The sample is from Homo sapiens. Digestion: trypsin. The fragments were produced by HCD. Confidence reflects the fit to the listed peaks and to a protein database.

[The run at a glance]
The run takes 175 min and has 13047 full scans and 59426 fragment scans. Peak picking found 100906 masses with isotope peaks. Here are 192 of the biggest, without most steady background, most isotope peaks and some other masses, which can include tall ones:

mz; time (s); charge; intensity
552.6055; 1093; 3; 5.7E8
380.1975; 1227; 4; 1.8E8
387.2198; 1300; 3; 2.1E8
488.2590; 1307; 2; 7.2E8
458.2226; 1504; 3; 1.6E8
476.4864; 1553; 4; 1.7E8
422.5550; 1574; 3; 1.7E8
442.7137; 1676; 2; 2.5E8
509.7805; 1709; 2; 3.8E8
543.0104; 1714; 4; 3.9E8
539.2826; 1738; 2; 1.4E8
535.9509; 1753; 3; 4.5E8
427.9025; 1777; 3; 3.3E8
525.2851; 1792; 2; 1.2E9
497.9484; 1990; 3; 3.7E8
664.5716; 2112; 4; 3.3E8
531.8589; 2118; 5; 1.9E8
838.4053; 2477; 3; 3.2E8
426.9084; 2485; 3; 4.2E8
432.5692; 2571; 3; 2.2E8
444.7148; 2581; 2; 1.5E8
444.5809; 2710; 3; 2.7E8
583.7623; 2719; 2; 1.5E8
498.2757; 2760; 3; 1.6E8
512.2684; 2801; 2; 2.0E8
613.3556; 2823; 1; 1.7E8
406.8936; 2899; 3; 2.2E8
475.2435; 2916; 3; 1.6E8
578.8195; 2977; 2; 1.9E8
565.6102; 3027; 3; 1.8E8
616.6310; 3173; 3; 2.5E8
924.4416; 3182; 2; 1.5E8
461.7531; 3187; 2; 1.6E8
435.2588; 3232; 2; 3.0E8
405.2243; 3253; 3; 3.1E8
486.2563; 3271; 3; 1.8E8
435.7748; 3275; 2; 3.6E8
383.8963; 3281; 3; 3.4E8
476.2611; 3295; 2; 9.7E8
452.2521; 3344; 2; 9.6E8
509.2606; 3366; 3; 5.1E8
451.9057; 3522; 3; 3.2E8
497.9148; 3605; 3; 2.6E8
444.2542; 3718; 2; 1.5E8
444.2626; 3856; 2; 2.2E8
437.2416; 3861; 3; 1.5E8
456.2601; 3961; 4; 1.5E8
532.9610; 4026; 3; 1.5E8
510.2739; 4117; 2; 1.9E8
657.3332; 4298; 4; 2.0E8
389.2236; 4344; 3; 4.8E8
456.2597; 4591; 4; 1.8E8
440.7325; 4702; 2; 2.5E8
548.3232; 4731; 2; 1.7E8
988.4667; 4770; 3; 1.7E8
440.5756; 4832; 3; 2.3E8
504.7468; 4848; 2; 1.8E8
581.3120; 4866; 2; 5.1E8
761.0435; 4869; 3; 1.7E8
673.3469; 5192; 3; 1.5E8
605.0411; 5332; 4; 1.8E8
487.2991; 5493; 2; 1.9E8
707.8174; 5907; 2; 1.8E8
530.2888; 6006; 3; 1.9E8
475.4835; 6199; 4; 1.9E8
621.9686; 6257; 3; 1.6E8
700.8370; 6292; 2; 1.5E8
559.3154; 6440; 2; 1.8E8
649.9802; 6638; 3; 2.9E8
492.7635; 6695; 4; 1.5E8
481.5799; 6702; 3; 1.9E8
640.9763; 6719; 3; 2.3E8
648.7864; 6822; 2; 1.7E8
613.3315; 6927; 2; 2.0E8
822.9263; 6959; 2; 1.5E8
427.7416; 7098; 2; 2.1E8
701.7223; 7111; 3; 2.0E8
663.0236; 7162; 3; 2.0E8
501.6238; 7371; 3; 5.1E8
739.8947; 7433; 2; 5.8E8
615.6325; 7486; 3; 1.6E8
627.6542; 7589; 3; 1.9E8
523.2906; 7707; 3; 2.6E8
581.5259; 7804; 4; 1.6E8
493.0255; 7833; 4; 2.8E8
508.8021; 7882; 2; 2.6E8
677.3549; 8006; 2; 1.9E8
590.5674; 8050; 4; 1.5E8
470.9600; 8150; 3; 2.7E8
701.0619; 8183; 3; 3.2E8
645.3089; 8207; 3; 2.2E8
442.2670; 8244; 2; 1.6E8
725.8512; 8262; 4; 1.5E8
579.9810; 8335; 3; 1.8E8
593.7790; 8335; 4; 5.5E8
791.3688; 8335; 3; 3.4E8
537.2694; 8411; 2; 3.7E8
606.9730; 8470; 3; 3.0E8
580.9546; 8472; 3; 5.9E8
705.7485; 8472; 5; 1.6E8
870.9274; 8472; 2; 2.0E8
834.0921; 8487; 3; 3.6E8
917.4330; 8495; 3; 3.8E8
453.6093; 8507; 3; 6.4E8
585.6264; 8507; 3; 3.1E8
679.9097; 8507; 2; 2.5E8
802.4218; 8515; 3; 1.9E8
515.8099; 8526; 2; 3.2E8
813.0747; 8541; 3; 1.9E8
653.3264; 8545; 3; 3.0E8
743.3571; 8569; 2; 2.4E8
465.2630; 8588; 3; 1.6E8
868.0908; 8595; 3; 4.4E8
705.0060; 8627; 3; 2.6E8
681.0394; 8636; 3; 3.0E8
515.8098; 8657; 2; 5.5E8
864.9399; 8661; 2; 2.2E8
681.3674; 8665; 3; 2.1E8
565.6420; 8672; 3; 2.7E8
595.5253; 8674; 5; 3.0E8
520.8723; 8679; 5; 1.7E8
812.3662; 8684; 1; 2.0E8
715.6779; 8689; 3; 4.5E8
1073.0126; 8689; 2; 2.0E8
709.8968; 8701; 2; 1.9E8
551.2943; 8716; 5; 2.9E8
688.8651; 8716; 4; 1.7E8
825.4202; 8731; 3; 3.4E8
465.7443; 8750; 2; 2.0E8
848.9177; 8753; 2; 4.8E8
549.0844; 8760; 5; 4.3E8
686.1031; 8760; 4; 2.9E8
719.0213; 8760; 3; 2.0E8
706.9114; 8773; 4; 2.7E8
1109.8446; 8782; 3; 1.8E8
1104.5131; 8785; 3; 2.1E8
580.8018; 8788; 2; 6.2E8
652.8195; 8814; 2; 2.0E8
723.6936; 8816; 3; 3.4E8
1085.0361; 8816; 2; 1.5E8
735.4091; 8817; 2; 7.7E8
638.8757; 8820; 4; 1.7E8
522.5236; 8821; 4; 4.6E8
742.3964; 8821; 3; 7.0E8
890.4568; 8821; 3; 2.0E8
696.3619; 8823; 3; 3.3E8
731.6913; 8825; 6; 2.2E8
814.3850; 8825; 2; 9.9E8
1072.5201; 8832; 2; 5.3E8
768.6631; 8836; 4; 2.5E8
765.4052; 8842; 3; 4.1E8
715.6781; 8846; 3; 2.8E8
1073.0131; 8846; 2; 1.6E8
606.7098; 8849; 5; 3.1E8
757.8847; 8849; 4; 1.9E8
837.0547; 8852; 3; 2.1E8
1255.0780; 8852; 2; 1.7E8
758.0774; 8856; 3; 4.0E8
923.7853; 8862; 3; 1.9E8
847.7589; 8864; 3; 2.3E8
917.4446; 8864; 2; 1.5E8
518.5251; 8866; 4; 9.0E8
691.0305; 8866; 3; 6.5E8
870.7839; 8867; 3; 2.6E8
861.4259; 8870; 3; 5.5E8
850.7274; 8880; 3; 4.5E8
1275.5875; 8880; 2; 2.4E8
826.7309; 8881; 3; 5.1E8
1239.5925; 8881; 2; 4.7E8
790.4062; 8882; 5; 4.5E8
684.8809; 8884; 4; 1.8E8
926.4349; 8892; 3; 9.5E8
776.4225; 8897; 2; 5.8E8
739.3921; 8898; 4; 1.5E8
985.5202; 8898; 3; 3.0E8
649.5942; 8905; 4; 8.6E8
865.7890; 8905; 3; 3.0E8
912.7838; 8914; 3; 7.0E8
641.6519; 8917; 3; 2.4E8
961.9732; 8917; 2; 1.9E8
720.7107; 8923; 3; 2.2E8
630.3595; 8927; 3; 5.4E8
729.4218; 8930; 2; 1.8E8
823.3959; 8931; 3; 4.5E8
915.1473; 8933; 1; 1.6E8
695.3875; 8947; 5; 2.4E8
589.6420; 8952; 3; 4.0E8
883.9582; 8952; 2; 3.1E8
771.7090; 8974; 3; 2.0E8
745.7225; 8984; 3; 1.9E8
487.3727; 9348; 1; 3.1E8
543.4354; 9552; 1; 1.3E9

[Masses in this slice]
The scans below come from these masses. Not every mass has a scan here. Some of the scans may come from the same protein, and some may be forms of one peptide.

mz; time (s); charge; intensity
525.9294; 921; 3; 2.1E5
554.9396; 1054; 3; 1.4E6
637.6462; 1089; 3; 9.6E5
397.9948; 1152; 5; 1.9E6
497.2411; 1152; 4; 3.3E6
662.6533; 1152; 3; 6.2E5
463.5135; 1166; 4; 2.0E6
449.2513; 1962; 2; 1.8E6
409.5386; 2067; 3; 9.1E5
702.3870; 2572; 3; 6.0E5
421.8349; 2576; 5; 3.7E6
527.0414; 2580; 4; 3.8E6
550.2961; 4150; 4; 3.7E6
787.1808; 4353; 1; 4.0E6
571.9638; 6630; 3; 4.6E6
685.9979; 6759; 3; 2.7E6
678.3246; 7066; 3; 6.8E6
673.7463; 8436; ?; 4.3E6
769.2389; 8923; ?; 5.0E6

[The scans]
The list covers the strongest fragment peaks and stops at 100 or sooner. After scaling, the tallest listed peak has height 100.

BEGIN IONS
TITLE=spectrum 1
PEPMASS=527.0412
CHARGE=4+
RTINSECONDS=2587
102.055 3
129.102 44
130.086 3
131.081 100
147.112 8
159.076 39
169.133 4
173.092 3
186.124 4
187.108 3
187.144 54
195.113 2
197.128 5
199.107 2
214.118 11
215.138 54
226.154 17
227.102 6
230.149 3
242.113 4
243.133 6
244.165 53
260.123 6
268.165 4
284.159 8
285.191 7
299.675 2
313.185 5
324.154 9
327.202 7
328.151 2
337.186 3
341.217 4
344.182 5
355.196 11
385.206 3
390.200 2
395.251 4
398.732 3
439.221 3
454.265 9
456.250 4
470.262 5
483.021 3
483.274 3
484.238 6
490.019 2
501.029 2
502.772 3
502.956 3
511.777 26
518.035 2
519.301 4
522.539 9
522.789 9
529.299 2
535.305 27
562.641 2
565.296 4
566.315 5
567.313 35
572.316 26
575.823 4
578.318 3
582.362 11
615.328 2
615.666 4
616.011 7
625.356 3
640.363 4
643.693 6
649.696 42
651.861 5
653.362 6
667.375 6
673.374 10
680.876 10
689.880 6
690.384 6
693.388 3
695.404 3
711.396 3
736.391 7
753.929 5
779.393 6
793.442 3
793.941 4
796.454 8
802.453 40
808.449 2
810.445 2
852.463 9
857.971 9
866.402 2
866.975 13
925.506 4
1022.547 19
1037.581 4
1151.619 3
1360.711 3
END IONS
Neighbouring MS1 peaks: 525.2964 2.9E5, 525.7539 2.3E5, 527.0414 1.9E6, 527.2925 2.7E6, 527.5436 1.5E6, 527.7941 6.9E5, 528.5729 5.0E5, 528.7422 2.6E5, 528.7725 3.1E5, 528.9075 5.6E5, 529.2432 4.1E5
Sequences that fit:
  SATIEPKEVKPETKPPEPK (99%)
From: Gamma-aminobutyric acid receptor subunit alpha-1 (GABRA1, P14867)
Peaks accounted for: 102.055: E immonium, 129.102: y1-H2O, 130.086: y1-NH3, 131.081: a2, 147.112: y1, 159.076: b2, 173.092: internal AT, 187.108: y3++, 187.144: internal TI-CO, 195.113: internal PP, 197.128: internal TI-H2O, 199.107: internal EP-CO, 215.138: internal TI, 226.154: y2-H2O, 227.102: internal EP, 230.149: internal TK, 242.113: b3-H2O, 243.133: internal IE, 244.165: y2, 260.123: b3, 284.159: y5++, 324.154: internal PPE, 327.202: internal TKP, 328.151: internal PET, 344.182: internal TIE, 355.196: b4-H2O, 398.732: y7++, 454.265: internal PKEV, 470.262: y4, 484.238: b5-H2O, 502.772: y9-H2O++, 502.956: y13+++, 511.777: y9++, 522.539: prec-H2O++++, 522.789: prec-NH3++++, 535.305: y14+++, 567.313: y5, 575.823: y10++, 578.318: b16+++, 582.362: internal PKEVK, 616.011: y16+++, 625.356: y11++, 649.696: y17+++, 673.374: y18+++, 680.876: y12-H2O++, 689.880: y12++, 690.384: y12++ iso1, 695.404: y6, 753.929: y13++, 793.442: y14-H2O++, 793.941: y14-NH3++, 796.454: y7, 802.453: y14++, 857.971: b16-H2O++, 866.975: b16++, 1022.547: y9

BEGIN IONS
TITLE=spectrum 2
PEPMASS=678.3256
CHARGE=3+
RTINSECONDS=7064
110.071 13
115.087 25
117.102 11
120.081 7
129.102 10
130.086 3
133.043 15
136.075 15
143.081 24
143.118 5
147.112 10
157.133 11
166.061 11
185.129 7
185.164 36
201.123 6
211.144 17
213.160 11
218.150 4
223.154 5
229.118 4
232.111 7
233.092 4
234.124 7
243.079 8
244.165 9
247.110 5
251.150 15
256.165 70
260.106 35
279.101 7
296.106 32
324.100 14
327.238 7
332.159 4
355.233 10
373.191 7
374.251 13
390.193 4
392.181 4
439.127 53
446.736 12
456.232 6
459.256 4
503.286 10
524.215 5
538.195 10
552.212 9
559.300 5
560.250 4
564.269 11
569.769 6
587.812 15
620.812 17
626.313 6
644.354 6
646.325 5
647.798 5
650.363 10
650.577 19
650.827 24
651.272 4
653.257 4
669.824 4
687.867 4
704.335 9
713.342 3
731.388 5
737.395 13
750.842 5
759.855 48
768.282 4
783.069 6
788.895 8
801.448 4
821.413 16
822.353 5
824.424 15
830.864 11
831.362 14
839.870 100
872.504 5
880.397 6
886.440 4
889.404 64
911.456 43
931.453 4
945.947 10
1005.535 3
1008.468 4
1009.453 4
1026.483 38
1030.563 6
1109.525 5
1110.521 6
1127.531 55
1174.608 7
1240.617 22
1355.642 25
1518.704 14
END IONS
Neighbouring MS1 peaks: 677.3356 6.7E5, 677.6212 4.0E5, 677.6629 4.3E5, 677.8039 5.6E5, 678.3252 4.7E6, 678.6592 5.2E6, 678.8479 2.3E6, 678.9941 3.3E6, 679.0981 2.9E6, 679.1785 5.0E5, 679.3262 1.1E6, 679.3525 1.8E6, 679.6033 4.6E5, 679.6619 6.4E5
Sequences that fit:
  AAIVC(cam)YDLTDSSSFERAK (99%)
From: Ras-related protein Rab-24 (RAB24, Q969Q5)
Peaks accounted for: 115.087: a2, 120.081: F immonium, 129.102: y1-H2O, 130.086: y1-NH3, 133.043: C(cam) immonium, 136.075: Y immonium, 143.081: b2, 147.112: y1, 157.133: internal AI-CO, 185.129: internal AI, 185.164: internal IV-CO, 201.123: y2-NH3, 213.160: internal IV, 218.150: y2, 229.118: internal DL, 232.111: internal VC(cam)-CO, 256.165: b3, 260.106: internal VC(cam), 296.106: internal C(cam)Y-CO, 324.100: internal C(cam)Y, 327.238: a4, 355.233: b4, 373.191: internal IVC(cam), 374.251: y3, 392.181: internal YDL, 439.127: internal C(cam)YD, 456.232: y8++, 538.195: internal VC(cam)YD, 552.212: internal C(cam)YDL, 564.269: y10++, 620.812: y11++, 650.363: y5, 737.395: y6, 759.855: y13++, 824.424: y7, 830.864: y14-H2O++, 831.362: y14-NH3++, 839.870: y14++, 880.397: y15-H2O++, 889.404: y15++, 911.456: y8, 945.947: y16++, 1008.468: y9-H2O, 1009.453: y9-NH3, 1026.483: y9, 1109.525: y10-H2O, 1110.521: y10-H2O iso1, 1127.531: y10, 1240.617: y11, 1355.642: y12, 1518.704: y13

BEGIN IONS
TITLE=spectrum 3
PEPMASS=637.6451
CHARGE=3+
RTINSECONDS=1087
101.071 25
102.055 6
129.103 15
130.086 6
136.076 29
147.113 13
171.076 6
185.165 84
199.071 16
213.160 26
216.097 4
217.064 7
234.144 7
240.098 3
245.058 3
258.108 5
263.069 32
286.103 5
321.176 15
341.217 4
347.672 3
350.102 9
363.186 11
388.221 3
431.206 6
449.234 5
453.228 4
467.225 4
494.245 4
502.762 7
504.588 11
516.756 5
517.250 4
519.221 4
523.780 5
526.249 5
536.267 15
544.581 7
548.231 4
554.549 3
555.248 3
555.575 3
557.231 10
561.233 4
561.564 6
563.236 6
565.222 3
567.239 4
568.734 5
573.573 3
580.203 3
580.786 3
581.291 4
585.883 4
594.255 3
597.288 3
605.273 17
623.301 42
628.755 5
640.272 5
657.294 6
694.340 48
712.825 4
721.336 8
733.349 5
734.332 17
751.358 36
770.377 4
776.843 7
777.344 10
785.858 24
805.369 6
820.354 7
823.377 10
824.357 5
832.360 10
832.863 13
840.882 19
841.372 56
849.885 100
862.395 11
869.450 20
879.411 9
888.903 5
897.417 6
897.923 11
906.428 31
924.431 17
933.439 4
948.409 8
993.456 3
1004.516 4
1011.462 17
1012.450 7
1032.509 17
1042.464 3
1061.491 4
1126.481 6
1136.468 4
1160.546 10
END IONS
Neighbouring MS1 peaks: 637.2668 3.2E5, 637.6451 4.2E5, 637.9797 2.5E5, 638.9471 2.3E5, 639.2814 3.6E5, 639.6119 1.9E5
Sequences that fit:
  VLQERENYQQSSQSSK (99%)
From: BBSome complex member BBS7 (BBS7, Q8IWZ6)
Peaks accounted for: 101.071: Q immonium, 102.055: E immonium, 129.103: y1-H2O, 130.086: y1-NH3, 136.076: Y immonium, 147.113: y1, 185.165: a2, 213.160: b2, 216.097: internal QS, 234.144: y2, 240.098: internal QE-H2O, 258.108: internal QE, 321.176: y3, 341.217: b3, 431.206: y8-H2O++, 449.234: y4, 516.756: b8++, 536.267: y5, 580.786: b9++, 581.291: b9++ iso1, 623.301: y6, 712.825: y12-NH3++, 721.336: y12++, 733.349: y7-H2O, 734.332: y7-NH3, 751.358: y7, 777.344: y13-NH3++, 785.858: y13++, 840.882: y14-H2O++, 841.372: y14-NH3++, 849.885: y14++, 862.395: y8-NH3, 869.450: b7, 879.411: y8, 897.417: y15-H2O++, 897.923: y15-NH3++, 906.428: y15++, 1004.516: a8, 1032.509: b8
Probable second peptide in the scan: M(ox)DSTEPAYSEK/2 at m/z 637.27, with 263.069: b2, 350.102: b3, 363.186: y3, 526.249: y4, 597.288: y5, 694.340: y6, 823.377: y7, 924.431: y8, 1011.462: y9, 1126.481: y10

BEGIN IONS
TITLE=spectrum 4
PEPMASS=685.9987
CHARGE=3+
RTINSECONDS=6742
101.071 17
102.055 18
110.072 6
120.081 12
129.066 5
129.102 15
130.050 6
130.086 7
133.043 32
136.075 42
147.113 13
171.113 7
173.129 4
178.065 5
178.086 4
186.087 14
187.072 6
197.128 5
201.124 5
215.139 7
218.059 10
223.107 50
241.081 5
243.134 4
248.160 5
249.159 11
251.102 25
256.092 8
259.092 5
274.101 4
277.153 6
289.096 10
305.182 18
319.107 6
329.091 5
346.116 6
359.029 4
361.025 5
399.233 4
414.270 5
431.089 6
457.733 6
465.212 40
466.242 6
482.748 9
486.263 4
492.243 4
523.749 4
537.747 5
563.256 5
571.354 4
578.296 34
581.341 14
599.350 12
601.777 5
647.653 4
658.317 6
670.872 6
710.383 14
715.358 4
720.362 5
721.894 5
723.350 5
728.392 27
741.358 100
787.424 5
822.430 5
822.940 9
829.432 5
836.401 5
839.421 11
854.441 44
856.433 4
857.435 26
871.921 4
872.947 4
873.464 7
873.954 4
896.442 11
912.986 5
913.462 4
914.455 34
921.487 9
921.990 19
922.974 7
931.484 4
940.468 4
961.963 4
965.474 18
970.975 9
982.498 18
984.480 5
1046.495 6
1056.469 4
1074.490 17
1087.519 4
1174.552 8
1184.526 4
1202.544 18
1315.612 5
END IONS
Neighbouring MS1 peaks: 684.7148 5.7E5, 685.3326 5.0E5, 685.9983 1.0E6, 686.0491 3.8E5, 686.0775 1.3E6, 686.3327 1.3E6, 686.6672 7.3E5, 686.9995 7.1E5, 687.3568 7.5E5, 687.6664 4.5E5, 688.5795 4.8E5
Sequences that fit:
  ELRSLEEGC(cam)QIYLC(cam)GTK (99%)
From: Ras-related protein Rab-24 (RAB24, Q969Q5)
Peaks accounted for: 101.071: Q immonium, 102.055: a1, 129.102: y1-H2O, 130.086: y1-NH3, 133.043: C(cam) immonium, 136.075: Y immonium, 147.113: y1, 173.129: internal SL-CO, 187.072: internal EG, 201.124: internal SL, 215.139: a2, 218.059: internal GC(cam), 241.081: internal EE-H2O, 243.134: b2, 248.160: y2, 249.159: internal IY-CO, 259.092: internal EE, 277.153: internal IY, 289.096: internal C(cam)Q, 305.182: y3, 319.107: internal C(cam)GT, 346.116: internal GC(cam)Q, 399.233: b3, 457.733: b8++, 465.212: y4, 482.748: y8-H2O++, 486.263: b4, 537.747: b9++, 563.256: y9-NH3++, 571.354: a5, 578.296: y5, 581.341: b5-H2O, 599.350: b5, 601.777: b10++, 658.317: b11++, 710.383: b6-H2O, 723.350: y6-H2O, 728.392: b6, 741.358: y6, 839.421: b7-H2O, 854.441: y7, 857.435: b7, 896.442: b8-H2O, 914.455: b8, 965.474: y8-NH3, 982.498: y8, 1046.495: a9, 1056.469: b9-H2O, 1074.490: b9, 1174.552: a10, 1184.526: b10-H2O, 1202.544: b10

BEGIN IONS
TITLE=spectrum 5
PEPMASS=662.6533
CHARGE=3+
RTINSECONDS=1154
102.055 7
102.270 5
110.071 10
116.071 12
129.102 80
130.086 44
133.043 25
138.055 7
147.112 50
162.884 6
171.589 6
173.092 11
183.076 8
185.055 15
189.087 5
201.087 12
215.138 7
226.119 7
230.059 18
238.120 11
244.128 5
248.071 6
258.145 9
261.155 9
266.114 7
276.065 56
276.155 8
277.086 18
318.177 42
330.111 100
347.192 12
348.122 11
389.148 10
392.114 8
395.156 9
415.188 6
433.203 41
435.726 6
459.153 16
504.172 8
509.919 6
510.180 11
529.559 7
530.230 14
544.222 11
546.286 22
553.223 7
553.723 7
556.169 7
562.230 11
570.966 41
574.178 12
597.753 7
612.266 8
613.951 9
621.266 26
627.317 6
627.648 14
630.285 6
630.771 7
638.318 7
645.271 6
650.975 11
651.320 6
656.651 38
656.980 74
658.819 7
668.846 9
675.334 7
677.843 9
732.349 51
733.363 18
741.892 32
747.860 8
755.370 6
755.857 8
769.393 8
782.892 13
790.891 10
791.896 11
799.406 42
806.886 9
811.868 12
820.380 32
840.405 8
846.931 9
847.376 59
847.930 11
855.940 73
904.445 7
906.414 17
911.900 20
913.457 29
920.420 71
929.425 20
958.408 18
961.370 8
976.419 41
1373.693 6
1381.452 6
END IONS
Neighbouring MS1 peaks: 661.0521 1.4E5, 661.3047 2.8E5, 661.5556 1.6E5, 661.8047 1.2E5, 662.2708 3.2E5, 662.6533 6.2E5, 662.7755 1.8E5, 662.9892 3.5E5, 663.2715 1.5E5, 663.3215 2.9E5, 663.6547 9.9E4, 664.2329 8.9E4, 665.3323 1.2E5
Sequences that fit:
  C(cam)DLDTQRQVTRHEAEK (99%)
From: Ras-related protein Rab-39B (RAB39B, Q96DA2)
Peaks accounted for: 102.055: E immonium, 110.071: H immonium, 129.102: y1-H2O, 130.086: y1-NH3, 133.043: a1, 147.112: y1, 248.071: a2, 258.145: y2-H2O, 276.065: b2, 276.155: y2, 347.192: y3, 389.148: b3, 435.726: y7++, 504.172: b4, 570.966: y14+++, 656.651: prec-H2O+++, 656.980: prec-NH3+++, 741.892: y12++, 755.857: b12++, 769.393: y6, 790.891: y13-NH3++, 799.406: y13++, 811.868: b13-NH3++, 820.380: b13++, 846.931: y14-H2O++, 847.376: b14-NH3++, 855.940: y14++, 904.445: y15-H2O++, 911.900: b15-NH3++, 913.457: y15++, 920.420: b15++
Probable second peptide in the scan: EAM(ox)EDGEIDGNK/2 at m/z 662.27, with 201.087: b2, 261.155: y2, 318.177: y3, 348.122: b3, 433.203: y4, 546.286: y5, 675.334: y6, 732.349: y7, 976.419: y9

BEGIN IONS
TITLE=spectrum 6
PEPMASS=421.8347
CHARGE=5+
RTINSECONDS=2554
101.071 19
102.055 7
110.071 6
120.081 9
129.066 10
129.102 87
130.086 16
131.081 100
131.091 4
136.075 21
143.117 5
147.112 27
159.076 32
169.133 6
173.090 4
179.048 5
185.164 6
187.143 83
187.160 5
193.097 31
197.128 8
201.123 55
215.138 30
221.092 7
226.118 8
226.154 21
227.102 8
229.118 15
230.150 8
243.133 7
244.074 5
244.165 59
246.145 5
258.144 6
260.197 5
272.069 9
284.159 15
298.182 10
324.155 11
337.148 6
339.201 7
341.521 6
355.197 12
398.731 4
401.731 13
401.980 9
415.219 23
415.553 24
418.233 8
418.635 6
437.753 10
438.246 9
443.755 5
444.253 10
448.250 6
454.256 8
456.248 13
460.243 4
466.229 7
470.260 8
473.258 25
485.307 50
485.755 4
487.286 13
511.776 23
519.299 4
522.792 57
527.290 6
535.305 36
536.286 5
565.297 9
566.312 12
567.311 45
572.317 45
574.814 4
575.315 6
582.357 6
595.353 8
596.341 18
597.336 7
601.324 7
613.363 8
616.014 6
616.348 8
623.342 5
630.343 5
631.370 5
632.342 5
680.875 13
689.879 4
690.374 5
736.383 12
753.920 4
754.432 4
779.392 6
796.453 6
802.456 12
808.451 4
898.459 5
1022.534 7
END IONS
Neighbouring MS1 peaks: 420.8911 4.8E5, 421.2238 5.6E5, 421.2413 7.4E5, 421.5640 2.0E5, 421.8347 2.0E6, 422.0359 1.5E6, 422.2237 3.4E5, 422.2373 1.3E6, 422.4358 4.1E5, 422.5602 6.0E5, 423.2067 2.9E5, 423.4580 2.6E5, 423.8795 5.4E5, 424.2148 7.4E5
The same neutral mass as scan 1, in a different charge state. Recurring here: that scan's y5++, y7, y7++, y9++, y12++, y14++, y14+++ and y16+++.
Sequences that fit:
  SATIEPKEVKPETKPPEPK (99%)
From: Gamma-aminobutyric acid receptor subunit alpha-1 (GABRA1, P14867)
Peaks accounted for: 102.055: E immonium, 129.102: y1-H2O, 130.086: y1-NH3, 131.081: a2, 131.091: y1-NH3 iso1, 147.112: y1, 159.076: b2, 226.154: y2-H2O, 244.165: y2, 284.159: y5++, 324.155: internal PPE, 339.201: y6-H2O++, 341.521: y9+++, 355.197: b4-H2O, 398.731: y7++, 415.219: internal ATIE, 418.233: prec-H2O^5, 470.260: y4, 485.307: internal KEVK, 511.776: y9++, 535.305: y14+++, 567.311: y5, 582.357: internal PKEVK, 616.014: y16+++, 616.348: y11-H2O++, 680.875: y12-H2O++, 689.879: y12++, 690.374: y12++ iso1, 796.453: y7, 802.456: y14++

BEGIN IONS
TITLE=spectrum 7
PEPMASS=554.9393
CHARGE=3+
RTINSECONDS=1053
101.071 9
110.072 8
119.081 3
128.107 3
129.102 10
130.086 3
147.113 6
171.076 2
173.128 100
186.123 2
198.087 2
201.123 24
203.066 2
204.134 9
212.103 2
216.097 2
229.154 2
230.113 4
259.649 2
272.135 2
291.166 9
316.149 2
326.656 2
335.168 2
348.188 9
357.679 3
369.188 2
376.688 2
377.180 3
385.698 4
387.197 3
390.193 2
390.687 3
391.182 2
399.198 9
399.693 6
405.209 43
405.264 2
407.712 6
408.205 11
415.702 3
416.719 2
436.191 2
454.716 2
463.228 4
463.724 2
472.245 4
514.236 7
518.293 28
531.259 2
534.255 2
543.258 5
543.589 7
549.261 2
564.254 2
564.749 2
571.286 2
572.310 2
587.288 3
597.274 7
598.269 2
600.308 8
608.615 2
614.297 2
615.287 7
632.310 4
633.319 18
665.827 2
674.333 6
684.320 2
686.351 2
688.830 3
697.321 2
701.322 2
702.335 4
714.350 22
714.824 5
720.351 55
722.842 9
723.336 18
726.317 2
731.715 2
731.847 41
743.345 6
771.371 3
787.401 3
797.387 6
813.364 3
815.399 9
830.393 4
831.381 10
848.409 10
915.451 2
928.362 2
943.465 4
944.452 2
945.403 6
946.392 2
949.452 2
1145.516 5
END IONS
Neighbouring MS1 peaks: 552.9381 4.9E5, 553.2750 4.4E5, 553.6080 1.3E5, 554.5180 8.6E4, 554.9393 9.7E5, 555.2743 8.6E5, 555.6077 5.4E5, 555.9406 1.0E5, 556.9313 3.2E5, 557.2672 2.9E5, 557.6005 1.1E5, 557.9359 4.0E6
Sequences that fit:
  SIDRQNTQSDIGGSGK (99%)
From: Signal-induced proliferation-associated 1-like protein 1 (SIPA1L1, O43166)
Peaks accounted for: 101.071: Q immonium, 129.102: y1-H2O, 130.086: y1-NH3, 147.113: y1, 173.128: a2, 186.123: y2-H2O, 198.087: internal NT-H2O, 201.123: b2, 203.066: internal SD, 204.134: y2, 212.103: internal TQ-H2O, 216.097: internal NT, 230.113: internal TQ, 259.649: y6++, 272.135: internal DR, 291.166: y3, 316.149: b3, 348.188: y4, 357.679: b6++, 387.197: y5-H2O, 399.198: b7-H2O++, 399.693: b7-NH3++, 405.209: y5, 408.205: b7++, 415.702: y9-H2O++, 463.228: b8-H2O++, 463.724: b8-NH3++, 514.236: internal DRQN, 518.293: y6, 549.261: prec-NH3+++, 564.254: b10-H2O++, 564.749: b10-NH3++, 600.308: b5, 633.319: y7, 665.827: y13-NH3++, 674.333: y13++, 697.321: b6-NH3, 702.335: y8-H2O, 714.350: b6, 720.351: y8, 722.842: y14-H2O++, 723.336: y14-NH3++, 731.847: y14++, 787.401: a7, 797.387: b7-H2O, 815.399: b7, 830.393: y9-H2O, 831.381: y9-NH3, 848.409: y9, 943.465: b8, 949.452: y10, 1145.516: b10

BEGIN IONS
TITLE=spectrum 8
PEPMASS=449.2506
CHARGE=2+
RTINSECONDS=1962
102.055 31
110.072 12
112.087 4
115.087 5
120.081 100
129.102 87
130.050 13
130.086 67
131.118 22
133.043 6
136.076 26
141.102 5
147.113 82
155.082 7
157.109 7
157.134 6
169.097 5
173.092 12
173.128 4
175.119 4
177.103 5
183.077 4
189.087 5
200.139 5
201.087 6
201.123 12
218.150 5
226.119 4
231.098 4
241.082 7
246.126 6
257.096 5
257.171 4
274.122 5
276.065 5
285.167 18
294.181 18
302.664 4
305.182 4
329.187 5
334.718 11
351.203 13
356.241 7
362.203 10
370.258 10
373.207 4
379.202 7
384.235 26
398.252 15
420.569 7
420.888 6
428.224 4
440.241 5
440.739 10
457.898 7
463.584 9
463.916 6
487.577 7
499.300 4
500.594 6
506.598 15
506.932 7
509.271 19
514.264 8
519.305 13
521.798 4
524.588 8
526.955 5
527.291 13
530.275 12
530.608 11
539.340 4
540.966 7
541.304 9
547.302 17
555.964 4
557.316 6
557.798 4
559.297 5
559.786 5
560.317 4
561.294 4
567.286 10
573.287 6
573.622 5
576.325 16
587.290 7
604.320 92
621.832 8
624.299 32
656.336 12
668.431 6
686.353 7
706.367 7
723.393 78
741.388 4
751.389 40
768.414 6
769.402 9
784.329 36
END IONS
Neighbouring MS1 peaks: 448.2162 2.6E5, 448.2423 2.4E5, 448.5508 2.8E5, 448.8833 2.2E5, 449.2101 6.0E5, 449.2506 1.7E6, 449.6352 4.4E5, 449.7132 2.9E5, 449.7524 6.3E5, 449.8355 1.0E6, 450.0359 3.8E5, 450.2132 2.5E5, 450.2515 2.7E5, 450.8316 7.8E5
Sequences that fit:
  RGAVYGFK (99%)
From: Formin-like protein 2 (FMNL2, Q96PY5) (or a close relative)
Peaks accounted for: 112.087: R-NH3 immonium, 120.081: F immonium, 129.102: y1-H2O, 130.086: y1-NH3, 136.076: Y immonium, 147.113: y1, 257.171: a3, 285.167: b3, 294.181: y2, 302.664: b6++, 351.203: y3, 356.241: a4, 384.235: b4, 440.241: prec-H2O++, 440.739: prec-NH3++, 514.264: y4, 519.305: a5, 530.275: b5-NH3, 547.302: b5, 576.325: a6, 587.290: b6-NH3, 604.320: b6, 723.393: a7, 741.388: y7, 751.389: b7

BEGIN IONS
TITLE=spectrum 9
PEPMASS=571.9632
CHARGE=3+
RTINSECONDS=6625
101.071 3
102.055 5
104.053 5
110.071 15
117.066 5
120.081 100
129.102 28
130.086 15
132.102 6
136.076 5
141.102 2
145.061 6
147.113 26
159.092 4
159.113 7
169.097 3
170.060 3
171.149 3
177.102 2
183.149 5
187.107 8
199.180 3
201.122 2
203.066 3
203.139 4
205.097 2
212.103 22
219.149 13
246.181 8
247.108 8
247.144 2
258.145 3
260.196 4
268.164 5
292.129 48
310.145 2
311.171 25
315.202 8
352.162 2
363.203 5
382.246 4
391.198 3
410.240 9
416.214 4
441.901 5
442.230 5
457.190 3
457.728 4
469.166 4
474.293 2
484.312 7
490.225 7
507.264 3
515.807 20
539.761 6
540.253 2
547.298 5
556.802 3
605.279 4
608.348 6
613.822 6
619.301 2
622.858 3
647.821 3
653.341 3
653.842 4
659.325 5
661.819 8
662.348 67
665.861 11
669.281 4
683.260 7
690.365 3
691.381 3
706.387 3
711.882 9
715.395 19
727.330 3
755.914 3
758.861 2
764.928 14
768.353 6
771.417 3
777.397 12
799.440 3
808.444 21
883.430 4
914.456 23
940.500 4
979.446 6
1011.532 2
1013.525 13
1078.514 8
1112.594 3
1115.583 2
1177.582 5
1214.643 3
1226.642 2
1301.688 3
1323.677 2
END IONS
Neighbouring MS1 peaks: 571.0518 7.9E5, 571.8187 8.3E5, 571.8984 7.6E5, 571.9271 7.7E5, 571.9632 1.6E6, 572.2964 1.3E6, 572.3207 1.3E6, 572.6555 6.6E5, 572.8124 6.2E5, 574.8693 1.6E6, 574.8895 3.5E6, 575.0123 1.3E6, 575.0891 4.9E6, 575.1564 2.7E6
Sequences that fit:
  SGFVPNVVHSSEEVVK (99%)
From: Ras-related protein Rab-39B (RAB39B, Q96DA2)
Peaks accounted for: 102.055: E immonium, 110.071: H immonium, 117.066: a2, 120.081: F immonium, 129.102: y1-H2O, 130.086: y1-NH3, 145.061: b2, 147.113: y1, 177.102: internal GF-CO, 205.097: internal GF, 212.103: internal PN, 219.149: internal FV-CO, 246.181: y2, 247.144: internal FV, 292.129: b3, 311.171: internal VPN, 363.203: a4, 391.198: b4, 410.240: internal VPNV, 457.728: y8++, 474.293: y4, 507.264: y9++, 547.298: internal PNVVH, 556.802: y10++, 613.822: y11++, 653.341: y12-H2O++, 653.842: y12-H2O++ iso1, 662.348: y12++, 690.365: y6, 711.882: y13++, 777.397: y7, 914.456: y8, 1013.525: y9, 1112.594: y10, 1226.642: y11, 1323.677: y12

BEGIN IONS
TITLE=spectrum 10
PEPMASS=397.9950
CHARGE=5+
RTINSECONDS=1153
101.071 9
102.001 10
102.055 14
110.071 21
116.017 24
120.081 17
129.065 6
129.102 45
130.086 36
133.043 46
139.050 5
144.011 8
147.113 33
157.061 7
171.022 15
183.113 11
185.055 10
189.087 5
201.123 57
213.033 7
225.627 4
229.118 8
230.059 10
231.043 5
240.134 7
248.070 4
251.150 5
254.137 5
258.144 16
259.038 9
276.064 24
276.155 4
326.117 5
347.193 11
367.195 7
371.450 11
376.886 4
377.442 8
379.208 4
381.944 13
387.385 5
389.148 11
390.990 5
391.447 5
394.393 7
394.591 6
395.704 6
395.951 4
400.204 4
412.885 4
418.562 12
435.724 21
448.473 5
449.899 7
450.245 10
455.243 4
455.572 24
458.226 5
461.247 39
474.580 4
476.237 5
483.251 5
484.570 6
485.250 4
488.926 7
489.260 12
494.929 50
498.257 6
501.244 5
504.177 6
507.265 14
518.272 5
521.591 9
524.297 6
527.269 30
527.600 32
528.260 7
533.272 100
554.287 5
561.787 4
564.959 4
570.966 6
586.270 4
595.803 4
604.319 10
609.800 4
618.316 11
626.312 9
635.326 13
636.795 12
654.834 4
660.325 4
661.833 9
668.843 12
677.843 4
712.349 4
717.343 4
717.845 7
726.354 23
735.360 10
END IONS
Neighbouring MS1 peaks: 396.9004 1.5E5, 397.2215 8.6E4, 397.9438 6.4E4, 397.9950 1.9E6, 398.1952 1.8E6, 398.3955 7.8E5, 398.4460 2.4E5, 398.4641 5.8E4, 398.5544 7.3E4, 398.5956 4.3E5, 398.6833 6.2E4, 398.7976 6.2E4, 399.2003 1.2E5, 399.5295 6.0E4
The same neutral mass as scan 5, at another charge and at about the same time. The peaks in common include that scan's b2, b3, b4, y1, y2, y3, y7++ and y14+++.
Sequences that fit:
  C(cam)DLDTQRQVTRHEAEK (99%)
From: Ras-related protein Rab-39B (RAB39B, Q96DA2)
Peaks accounted for: 101.071: Q immonium, 102.055: E immonium, 110.071: H immonium, 129.102: y1-H2O, 130.086: y1-NH3, 133.043: a1, 147.113: y1, 248.070: a2, 258.144: y2-H2O, 276.064: b2, 276.155: y2, 347.193: y3, 389.148: b3, 394.393: prec-H2O^5, 394.591: prec-NH3^5, 418.562: y10+++, 435.724: y7++, 458.226: y4-H2O, 461.247: y11+++, 476.237: y4, 494.929: y12+++, 501.244: internal DTQR, 504.177: b4, 533.272: y13+++, 570.966: y14+++

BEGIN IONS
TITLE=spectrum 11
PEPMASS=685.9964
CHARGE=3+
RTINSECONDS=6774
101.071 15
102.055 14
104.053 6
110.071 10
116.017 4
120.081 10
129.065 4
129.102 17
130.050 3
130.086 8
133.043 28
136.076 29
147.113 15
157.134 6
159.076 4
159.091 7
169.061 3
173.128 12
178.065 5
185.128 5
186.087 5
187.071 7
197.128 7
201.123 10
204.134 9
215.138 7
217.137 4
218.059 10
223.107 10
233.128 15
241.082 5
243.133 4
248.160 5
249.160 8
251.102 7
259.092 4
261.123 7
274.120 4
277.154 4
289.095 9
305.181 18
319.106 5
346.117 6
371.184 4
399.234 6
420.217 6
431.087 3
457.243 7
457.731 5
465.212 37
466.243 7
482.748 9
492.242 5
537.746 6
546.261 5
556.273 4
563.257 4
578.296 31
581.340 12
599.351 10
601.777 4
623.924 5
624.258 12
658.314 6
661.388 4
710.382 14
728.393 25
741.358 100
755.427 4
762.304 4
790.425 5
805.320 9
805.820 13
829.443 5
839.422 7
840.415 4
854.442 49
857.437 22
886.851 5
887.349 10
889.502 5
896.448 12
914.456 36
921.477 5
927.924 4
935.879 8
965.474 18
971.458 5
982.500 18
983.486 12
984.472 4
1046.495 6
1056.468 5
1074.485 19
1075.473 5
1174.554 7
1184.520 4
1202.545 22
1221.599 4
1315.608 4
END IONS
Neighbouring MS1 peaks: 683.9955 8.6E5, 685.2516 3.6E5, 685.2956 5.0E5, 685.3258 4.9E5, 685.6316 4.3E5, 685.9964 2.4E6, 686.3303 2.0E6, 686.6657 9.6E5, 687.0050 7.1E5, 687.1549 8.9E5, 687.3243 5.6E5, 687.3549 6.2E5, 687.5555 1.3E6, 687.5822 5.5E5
The same precursor as scan 4. Recurring here: that scan's y1, y2, y3, y4, y5, y6, y7 and y8.
Sequences that fit:
  ELRSLEEGC(cam)QIYLC(cam)GTK (99%)
From: Ras-related protein Rab-24 (RAB24, Q969Q5)
Peaks accounted for: 101.071: Q immonium, 102.055: a1, 129.102: y1-H2O, 130.086: y1-NH3, 133.043: C(cam) immonium, 136.076: Y immonium, 147.113: y1, 159.076: internal GT, 169.061: internal EG-H2O, 173.128: internal SL-CO, 187.071: internal EG, 201.123: internal SL, 215.138: a2, 218.059: internal GC(cam), 241.082: internal EE-H2O, 243.133: b2, 248.160: y2, 249.160: internal IY-CO, 259.092: internal EE, 274.120: internal LC(cam), 277.154: internal IY, 289.095: internal C(cam)Q, 305.181: y3, 319.106: internal C(cam)GT, 346.117: internal GC(cam)Q, 371.184: y6++, 399.234: b3, 420.217: b7-H2O++, 457.731: b8++, 465.212: y4, 482.748: y8-H2O++, 537.746: b9++, 563.257: y9-NH3++, 578.296: y5, 581.340: b5-H2O, 599.351: b5, 601.777: b10++, 658.314: b11++, 710.382: b6-H2O, 728.393: b6, 741.358: y6, 829.443: a7, 839.422: b7-H2O, 840.415: b7-NH3, 854.442: y7, 857.437: b7, 896.448: b8-H2O, 914.456: b8, 965.474: y8-NH3, 982.500: y8, 1046.495: a9, 1056.468: b9-H2O, 1074.485: b9, 1174.554: a10, 1202.545: b10

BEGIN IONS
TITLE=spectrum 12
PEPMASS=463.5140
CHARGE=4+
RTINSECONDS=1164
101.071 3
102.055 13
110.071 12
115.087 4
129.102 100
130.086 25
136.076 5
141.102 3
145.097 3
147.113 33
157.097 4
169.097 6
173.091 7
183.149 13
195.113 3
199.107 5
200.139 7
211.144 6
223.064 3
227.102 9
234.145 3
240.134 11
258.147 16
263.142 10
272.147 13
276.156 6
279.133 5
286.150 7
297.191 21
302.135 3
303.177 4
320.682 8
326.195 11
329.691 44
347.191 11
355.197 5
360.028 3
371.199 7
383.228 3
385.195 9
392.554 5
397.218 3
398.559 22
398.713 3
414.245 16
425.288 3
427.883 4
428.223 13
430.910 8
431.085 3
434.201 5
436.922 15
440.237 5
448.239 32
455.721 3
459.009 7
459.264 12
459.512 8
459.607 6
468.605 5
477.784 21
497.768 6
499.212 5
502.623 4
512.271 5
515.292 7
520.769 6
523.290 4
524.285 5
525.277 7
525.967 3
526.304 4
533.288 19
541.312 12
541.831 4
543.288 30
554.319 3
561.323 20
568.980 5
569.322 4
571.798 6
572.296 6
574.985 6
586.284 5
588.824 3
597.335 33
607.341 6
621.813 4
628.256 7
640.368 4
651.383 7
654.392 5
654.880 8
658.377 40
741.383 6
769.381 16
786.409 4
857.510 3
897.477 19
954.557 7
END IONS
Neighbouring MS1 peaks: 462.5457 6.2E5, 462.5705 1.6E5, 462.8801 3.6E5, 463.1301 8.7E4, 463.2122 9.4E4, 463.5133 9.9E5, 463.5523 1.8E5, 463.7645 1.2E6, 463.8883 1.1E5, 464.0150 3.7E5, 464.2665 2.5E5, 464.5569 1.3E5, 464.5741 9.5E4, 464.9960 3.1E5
Sequences that fit:
  REKEPEKPAKPLTAEK (99%)
From: Stromal membrane-associated protein 1 (SMAP1, Q8IYB5)
Peaks accounted for: 102.055: E immonium, 129.102: y1-H2O, 130.086: y1-NH3, 141.102: internal PA-CO, 145.097: internal TA-CO, 147.113: y1, 169.097: internal PA, 173.091: internal TA, 183.149: internal PL-CO, 199.107: internal EP-CO, 200.139: internal AK, 211.144: internal PL, 227.102: internal EP, 258.147: y2-H2O, 263.142: b4-H2O++, 272.147: b4++, 276.156: y2, 286.150: b2, 297.191: internal KPA, 302.135: internal TAE, 329.691: y6++, 347.191: y3, 355.197: internal KEP, 383.228: internal PLTA, 385.195: b6++, 397.218: b3-NH3, 398.559: b10+++, 414.245: b3, 425.288: internal KPAK, 430.910: b11+++, 436.922: y12+++, 440.237: b7-H2O++, 448.239: y4, 459.009: prec-H2O++++, 459.264: prec-H2O++++ iso1, 459.512: prec-H2O++++ iso2, 468.605: b12+++, 477.784: y9++, 497.768: b8++, 512.271: internal PLTAE, 515.292: a4, 523.290: internal PEKPA, 524.285: b9-H2O++, 525.277: b4-H2O, 525.967: b14+++, 526.304: b14+++ iso1, 533.288: b9++, 541.831: y10++, 543.288: b4, 561.323: y5, 568.980: b15+++, 588.824: b10-NH3++, 597.335: b10++, 640.368: y6-H2O, 651.383: internal PEKPAK, 654.880: y12++, 658.377: y6, 741.383: a6, 769.381: b6, 857.510: y8, 897.477: b7, 954.557: y9

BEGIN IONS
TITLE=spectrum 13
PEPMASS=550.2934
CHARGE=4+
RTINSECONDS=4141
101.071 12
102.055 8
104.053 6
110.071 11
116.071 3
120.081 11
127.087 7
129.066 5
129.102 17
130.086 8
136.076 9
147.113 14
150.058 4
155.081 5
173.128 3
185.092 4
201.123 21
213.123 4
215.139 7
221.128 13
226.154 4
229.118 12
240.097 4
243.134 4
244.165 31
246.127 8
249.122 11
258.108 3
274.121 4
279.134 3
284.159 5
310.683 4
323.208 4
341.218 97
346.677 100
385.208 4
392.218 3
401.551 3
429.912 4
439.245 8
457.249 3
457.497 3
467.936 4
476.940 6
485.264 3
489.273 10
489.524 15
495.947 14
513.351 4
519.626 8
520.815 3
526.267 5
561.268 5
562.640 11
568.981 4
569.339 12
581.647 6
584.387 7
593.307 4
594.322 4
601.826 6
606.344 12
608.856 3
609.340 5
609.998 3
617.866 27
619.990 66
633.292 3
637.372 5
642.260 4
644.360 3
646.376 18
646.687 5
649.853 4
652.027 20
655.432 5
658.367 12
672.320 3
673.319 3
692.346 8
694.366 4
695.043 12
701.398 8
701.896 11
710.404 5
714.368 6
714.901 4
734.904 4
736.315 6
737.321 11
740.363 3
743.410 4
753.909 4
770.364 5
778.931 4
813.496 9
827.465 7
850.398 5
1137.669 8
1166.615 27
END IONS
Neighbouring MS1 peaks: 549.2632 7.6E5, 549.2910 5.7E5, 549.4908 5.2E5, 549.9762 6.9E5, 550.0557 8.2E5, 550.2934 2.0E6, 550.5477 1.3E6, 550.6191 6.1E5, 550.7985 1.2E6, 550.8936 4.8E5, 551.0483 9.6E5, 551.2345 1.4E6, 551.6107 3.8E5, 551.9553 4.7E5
Sequences that fit: unidentified

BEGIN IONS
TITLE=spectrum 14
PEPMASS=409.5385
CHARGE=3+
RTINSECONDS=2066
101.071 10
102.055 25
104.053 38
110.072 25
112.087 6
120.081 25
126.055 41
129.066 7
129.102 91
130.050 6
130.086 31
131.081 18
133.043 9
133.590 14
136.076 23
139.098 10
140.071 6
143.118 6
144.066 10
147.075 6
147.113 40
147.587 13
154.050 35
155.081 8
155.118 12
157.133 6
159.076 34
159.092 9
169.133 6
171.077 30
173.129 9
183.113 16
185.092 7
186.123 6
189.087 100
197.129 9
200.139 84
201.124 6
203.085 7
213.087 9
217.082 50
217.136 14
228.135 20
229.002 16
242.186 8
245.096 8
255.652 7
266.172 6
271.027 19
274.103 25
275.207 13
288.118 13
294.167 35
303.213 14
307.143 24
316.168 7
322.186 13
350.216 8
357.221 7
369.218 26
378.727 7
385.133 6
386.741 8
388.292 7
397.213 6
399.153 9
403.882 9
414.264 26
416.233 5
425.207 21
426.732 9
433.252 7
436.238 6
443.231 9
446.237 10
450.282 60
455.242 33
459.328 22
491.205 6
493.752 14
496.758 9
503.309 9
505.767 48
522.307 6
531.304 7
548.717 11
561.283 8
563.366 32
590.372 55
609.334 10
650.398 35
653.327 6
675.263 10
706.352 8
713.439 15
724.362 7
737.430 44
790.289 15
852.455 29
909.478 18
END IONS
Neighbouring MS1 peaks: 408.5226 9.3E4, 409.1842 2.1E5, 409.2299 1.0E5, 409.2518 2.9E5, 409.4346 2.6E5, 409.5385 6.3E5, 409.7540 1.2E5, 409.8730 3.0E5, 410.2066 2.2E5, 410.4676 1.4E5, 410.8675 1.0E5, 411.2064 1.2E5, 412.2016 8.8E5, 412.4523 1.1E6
Sequences that fit:
  SETGDSSIFRK (99%)
From: Signal-induced proliferation-associated 1-like protein 1 (SIPA1L1, O43166)
Peaks accounted for: 102.055: E immonium, 112.087: R-NH3 immonium, 120.081: F immonium, 129.102: y1-H2O, 130.086: y1-NH3, 147.113: y1, 189.087: a2, 217.082: b2, 274.103: internal TGD, 288.118: internal ETG, 303.213: y2, 369.218: y6++, 426.732: y7++, 433.252: y3-NH3, 446.237: y8-H2O++, 450.282: y3, 455.242: y8++, 496.758: y9-H2O++, 505.767: y9++, 561.283: y10-H2O++, 563.366: y4, 650.398: y5, 737.430: y6, 852.455: y7, 909.478: y8

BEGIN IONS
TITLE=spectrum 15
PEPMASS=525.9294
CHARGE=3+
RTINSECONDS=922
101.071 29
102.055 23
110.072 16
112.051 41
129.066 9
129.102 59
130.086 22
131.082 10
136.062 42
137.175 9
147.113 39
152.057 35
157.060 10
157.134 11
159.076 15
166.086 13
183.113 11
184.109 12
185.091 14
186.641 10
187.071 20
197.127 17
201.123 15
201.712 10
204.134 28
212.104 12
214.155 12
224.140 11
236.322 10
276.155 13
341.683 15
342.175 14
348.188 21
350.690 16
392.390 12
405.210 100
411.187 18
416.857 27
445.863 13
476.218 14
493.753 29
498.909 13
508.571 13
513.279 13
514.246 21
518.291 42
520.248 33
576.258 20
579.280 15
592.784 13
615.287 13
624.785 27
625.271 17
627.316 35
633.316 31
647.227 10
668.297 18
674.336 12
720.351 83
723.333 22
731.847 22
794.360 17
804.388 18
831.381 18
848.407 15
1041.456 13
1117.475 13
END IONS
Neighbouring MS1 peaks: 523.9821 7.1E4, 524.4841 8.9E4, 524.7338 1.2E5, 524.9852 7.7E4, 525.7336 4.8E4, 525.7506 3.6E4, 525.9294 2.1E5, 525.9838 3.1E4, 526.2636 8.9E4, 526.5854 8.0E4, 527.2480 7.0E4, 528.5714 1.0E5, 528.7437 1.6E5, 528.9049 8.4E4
Compared with scan 7, the neutral mass is about 87.03 Da lighter. Recurring here: that scan's y4, y5, y6, y7, y8, y9, y13++ and y14++. Moved by the same mass: scan 7's b5 to 513.279 (b4 here), b6 to 627.316 (b5 here).
Sequences that fit:
  IDRQNTQSDIGGSGK (99%)
From: Signal-induced proliferation-associated 1-like protein 1 (SIPA1L1, O43166)
Peaks accounted for: 101.071: Q immonium, 129.102: y1-H2O, 130.086: y1-NH3, 147.113: y1, 166.086: y4-NH3++, 184.109: b3-H2O++, 201.123: a2, 204.134: y2, 348.188: y4, 405.210: y5, 513.279: b4, 518.291: y6, 520.248: prec-NH3+++, 627.316: b5, 633.316: y7, 674.336: y13++, 720.351: y8, 723.333: y14-NH3++, 731.847: y14++, 831.381: y9-NH3, 848.407: y9, 1041.456: b9-NH3

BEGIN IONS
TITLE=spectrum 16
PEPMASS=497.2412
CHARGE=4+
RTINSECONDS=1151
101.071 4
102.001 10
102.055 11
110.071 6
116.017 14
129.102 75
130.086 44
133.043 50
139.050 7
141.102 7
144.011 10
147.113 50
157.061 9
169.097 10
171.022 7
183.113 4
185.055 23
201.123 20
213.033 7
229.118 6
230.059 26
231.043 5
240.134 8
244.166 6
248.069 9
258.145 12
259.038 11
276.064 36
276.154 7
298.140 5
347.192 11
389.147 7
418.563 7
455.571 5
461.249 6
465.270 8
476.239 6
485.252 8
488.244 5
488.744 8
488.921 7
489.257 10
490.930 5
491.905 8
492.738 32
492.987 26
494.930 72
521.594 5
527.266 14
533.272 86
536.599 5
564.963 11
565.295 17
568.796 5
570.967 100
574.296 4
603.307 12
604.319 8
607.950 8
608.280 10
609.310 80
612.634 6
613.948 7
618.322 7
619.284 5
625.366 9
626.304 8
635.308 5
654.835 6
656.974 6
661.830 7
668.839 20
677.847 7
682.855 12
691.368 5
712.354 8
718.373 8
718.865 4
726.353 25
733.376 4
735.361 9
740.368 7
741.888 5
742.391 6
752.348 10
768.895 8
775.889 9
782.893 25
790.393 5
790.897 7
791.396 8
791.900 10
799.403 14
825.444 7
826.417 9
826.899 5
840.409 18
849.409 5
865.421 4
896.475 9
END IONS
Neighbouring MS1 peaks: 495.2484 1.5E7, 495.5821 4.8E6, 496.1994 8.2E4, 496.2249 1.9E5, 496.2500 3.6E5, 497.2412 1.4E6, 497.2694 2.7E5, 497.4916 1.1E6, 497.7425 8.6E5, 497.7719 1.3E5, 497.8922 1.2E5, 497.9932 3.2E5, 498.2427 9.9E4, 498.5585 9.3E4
Same neutral mass as scan 5, at another charge and at about the same time. Recurring here: that scan's b2, b3, y1, y2, y3, y12++, y13++ and y14+++.
Sequences that fit:
  C(cam)DLDTQRQVTRHEAEK (99%)
From: Ras-related protein Rab-39B (RAB39B, Q96DA2)
Peaks accounted for: 101.071: Q immonium, 102.055: E immonium, 110.071: H immonium, 129.102: y1-H2O, 130.086: y1-NH3, 133.043: a1, 147.113: y1, 183.113: internal VT-H2O, 201.123: internal VT, 229.118: internal DL, 248.069: a2, 258.145: y2-H2O, 276.064: b2, 276.154: y2, 347.192: y3, 389.147: b3, 418.563: y10+++, 461.249: y11+++, 476.239: y4, 485.252: y8++, 492.738: prec-H2O++++, 492.987: prec-NH3++++, 494.930: y12+++, 533.272: y13+++, 570.967: y14+++, 609.310: y15+++, 613.948: b15+++, 682.855: y11-NH3++, 691.368: y11++, 733.376: y12-NH3++, 741.888: y12++, 742.391: y12++ iso1, 790.393: y13-H2O++, 790.897: y13-NH3++, 791.396: y13-NH3++ iso1, 791.900: y13-NH3++ iso2, 799.403: y13++

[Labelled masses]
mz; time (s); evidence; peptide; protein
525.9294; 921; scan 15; IDRQNTQSDIGGSGK; SIPA1L1
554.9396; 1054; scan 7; SIDRQNTQSDIGGSGK; SIPA1L1
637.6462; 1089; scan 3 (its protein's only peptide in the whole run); VLQERENYQQSSQSSK; BBS7 (rests on one peptide)
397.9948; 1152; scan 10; C(cam)DLDTQRQVTRHEAEK; RAB39B
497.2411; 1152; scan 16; C(cam)DLDTQRQVTRHEAEK; RAB39B
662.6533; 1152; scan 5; C(cam)DLDTQRQVTRHEAEK; RAB39B
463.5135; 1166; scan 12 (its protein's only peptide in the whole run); REKEPEKPAKPLTAEK; SMAP1 (rests on one peptide)
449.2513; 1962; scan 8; RGAVYGFK; FMNL2 (or a close relative)
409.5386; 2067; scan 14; SETGDSSIFRK; SIPA1L1
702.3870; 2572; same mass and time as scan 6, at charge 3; SATIEPKEVKPETKPPEPK; GABRA1
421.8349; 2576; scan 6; SATIEPKEVKPETKPPEPK; GABRA1
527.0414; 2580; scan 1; SATIEPKEVKPETKPPEPK; GABRA1
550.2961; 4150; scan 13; unassigned; -
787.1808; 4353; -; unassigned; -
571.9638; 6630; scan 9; SGFVPNVVHSSEEVVK; RAB39B
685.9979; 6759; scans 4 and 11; ELRSLEEGC(cam)QIYLC(cam)GTK; RAB24
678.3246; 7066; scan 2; AAIVC(cam)YDLTDSSSFERAK; RAB24
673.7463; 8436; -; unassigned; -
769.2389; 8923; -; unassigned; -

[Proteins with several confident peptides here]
- Scans 2, 4 and 11: 2 peptides of Ras-related protein Rab-24 (RAB24, Q969Q5). These scans cover residues 83-100 and 105-121 of its 203 residues.
- Scans 5, 9, 10 and 16: 2 peptides of Ras-related protein Rab-39B (RAB39B, Q96DA2). These scans cover residues 125-140 and 191-206 of its 213 residues.
- Scans 7, 14 and 15: 3 peptides of Signal-induced proliferation-associated 1-like protein 1 (SIPA1L1, O43166). These scans cover residues 288-298 and 1184-1199 of its 1804 residues.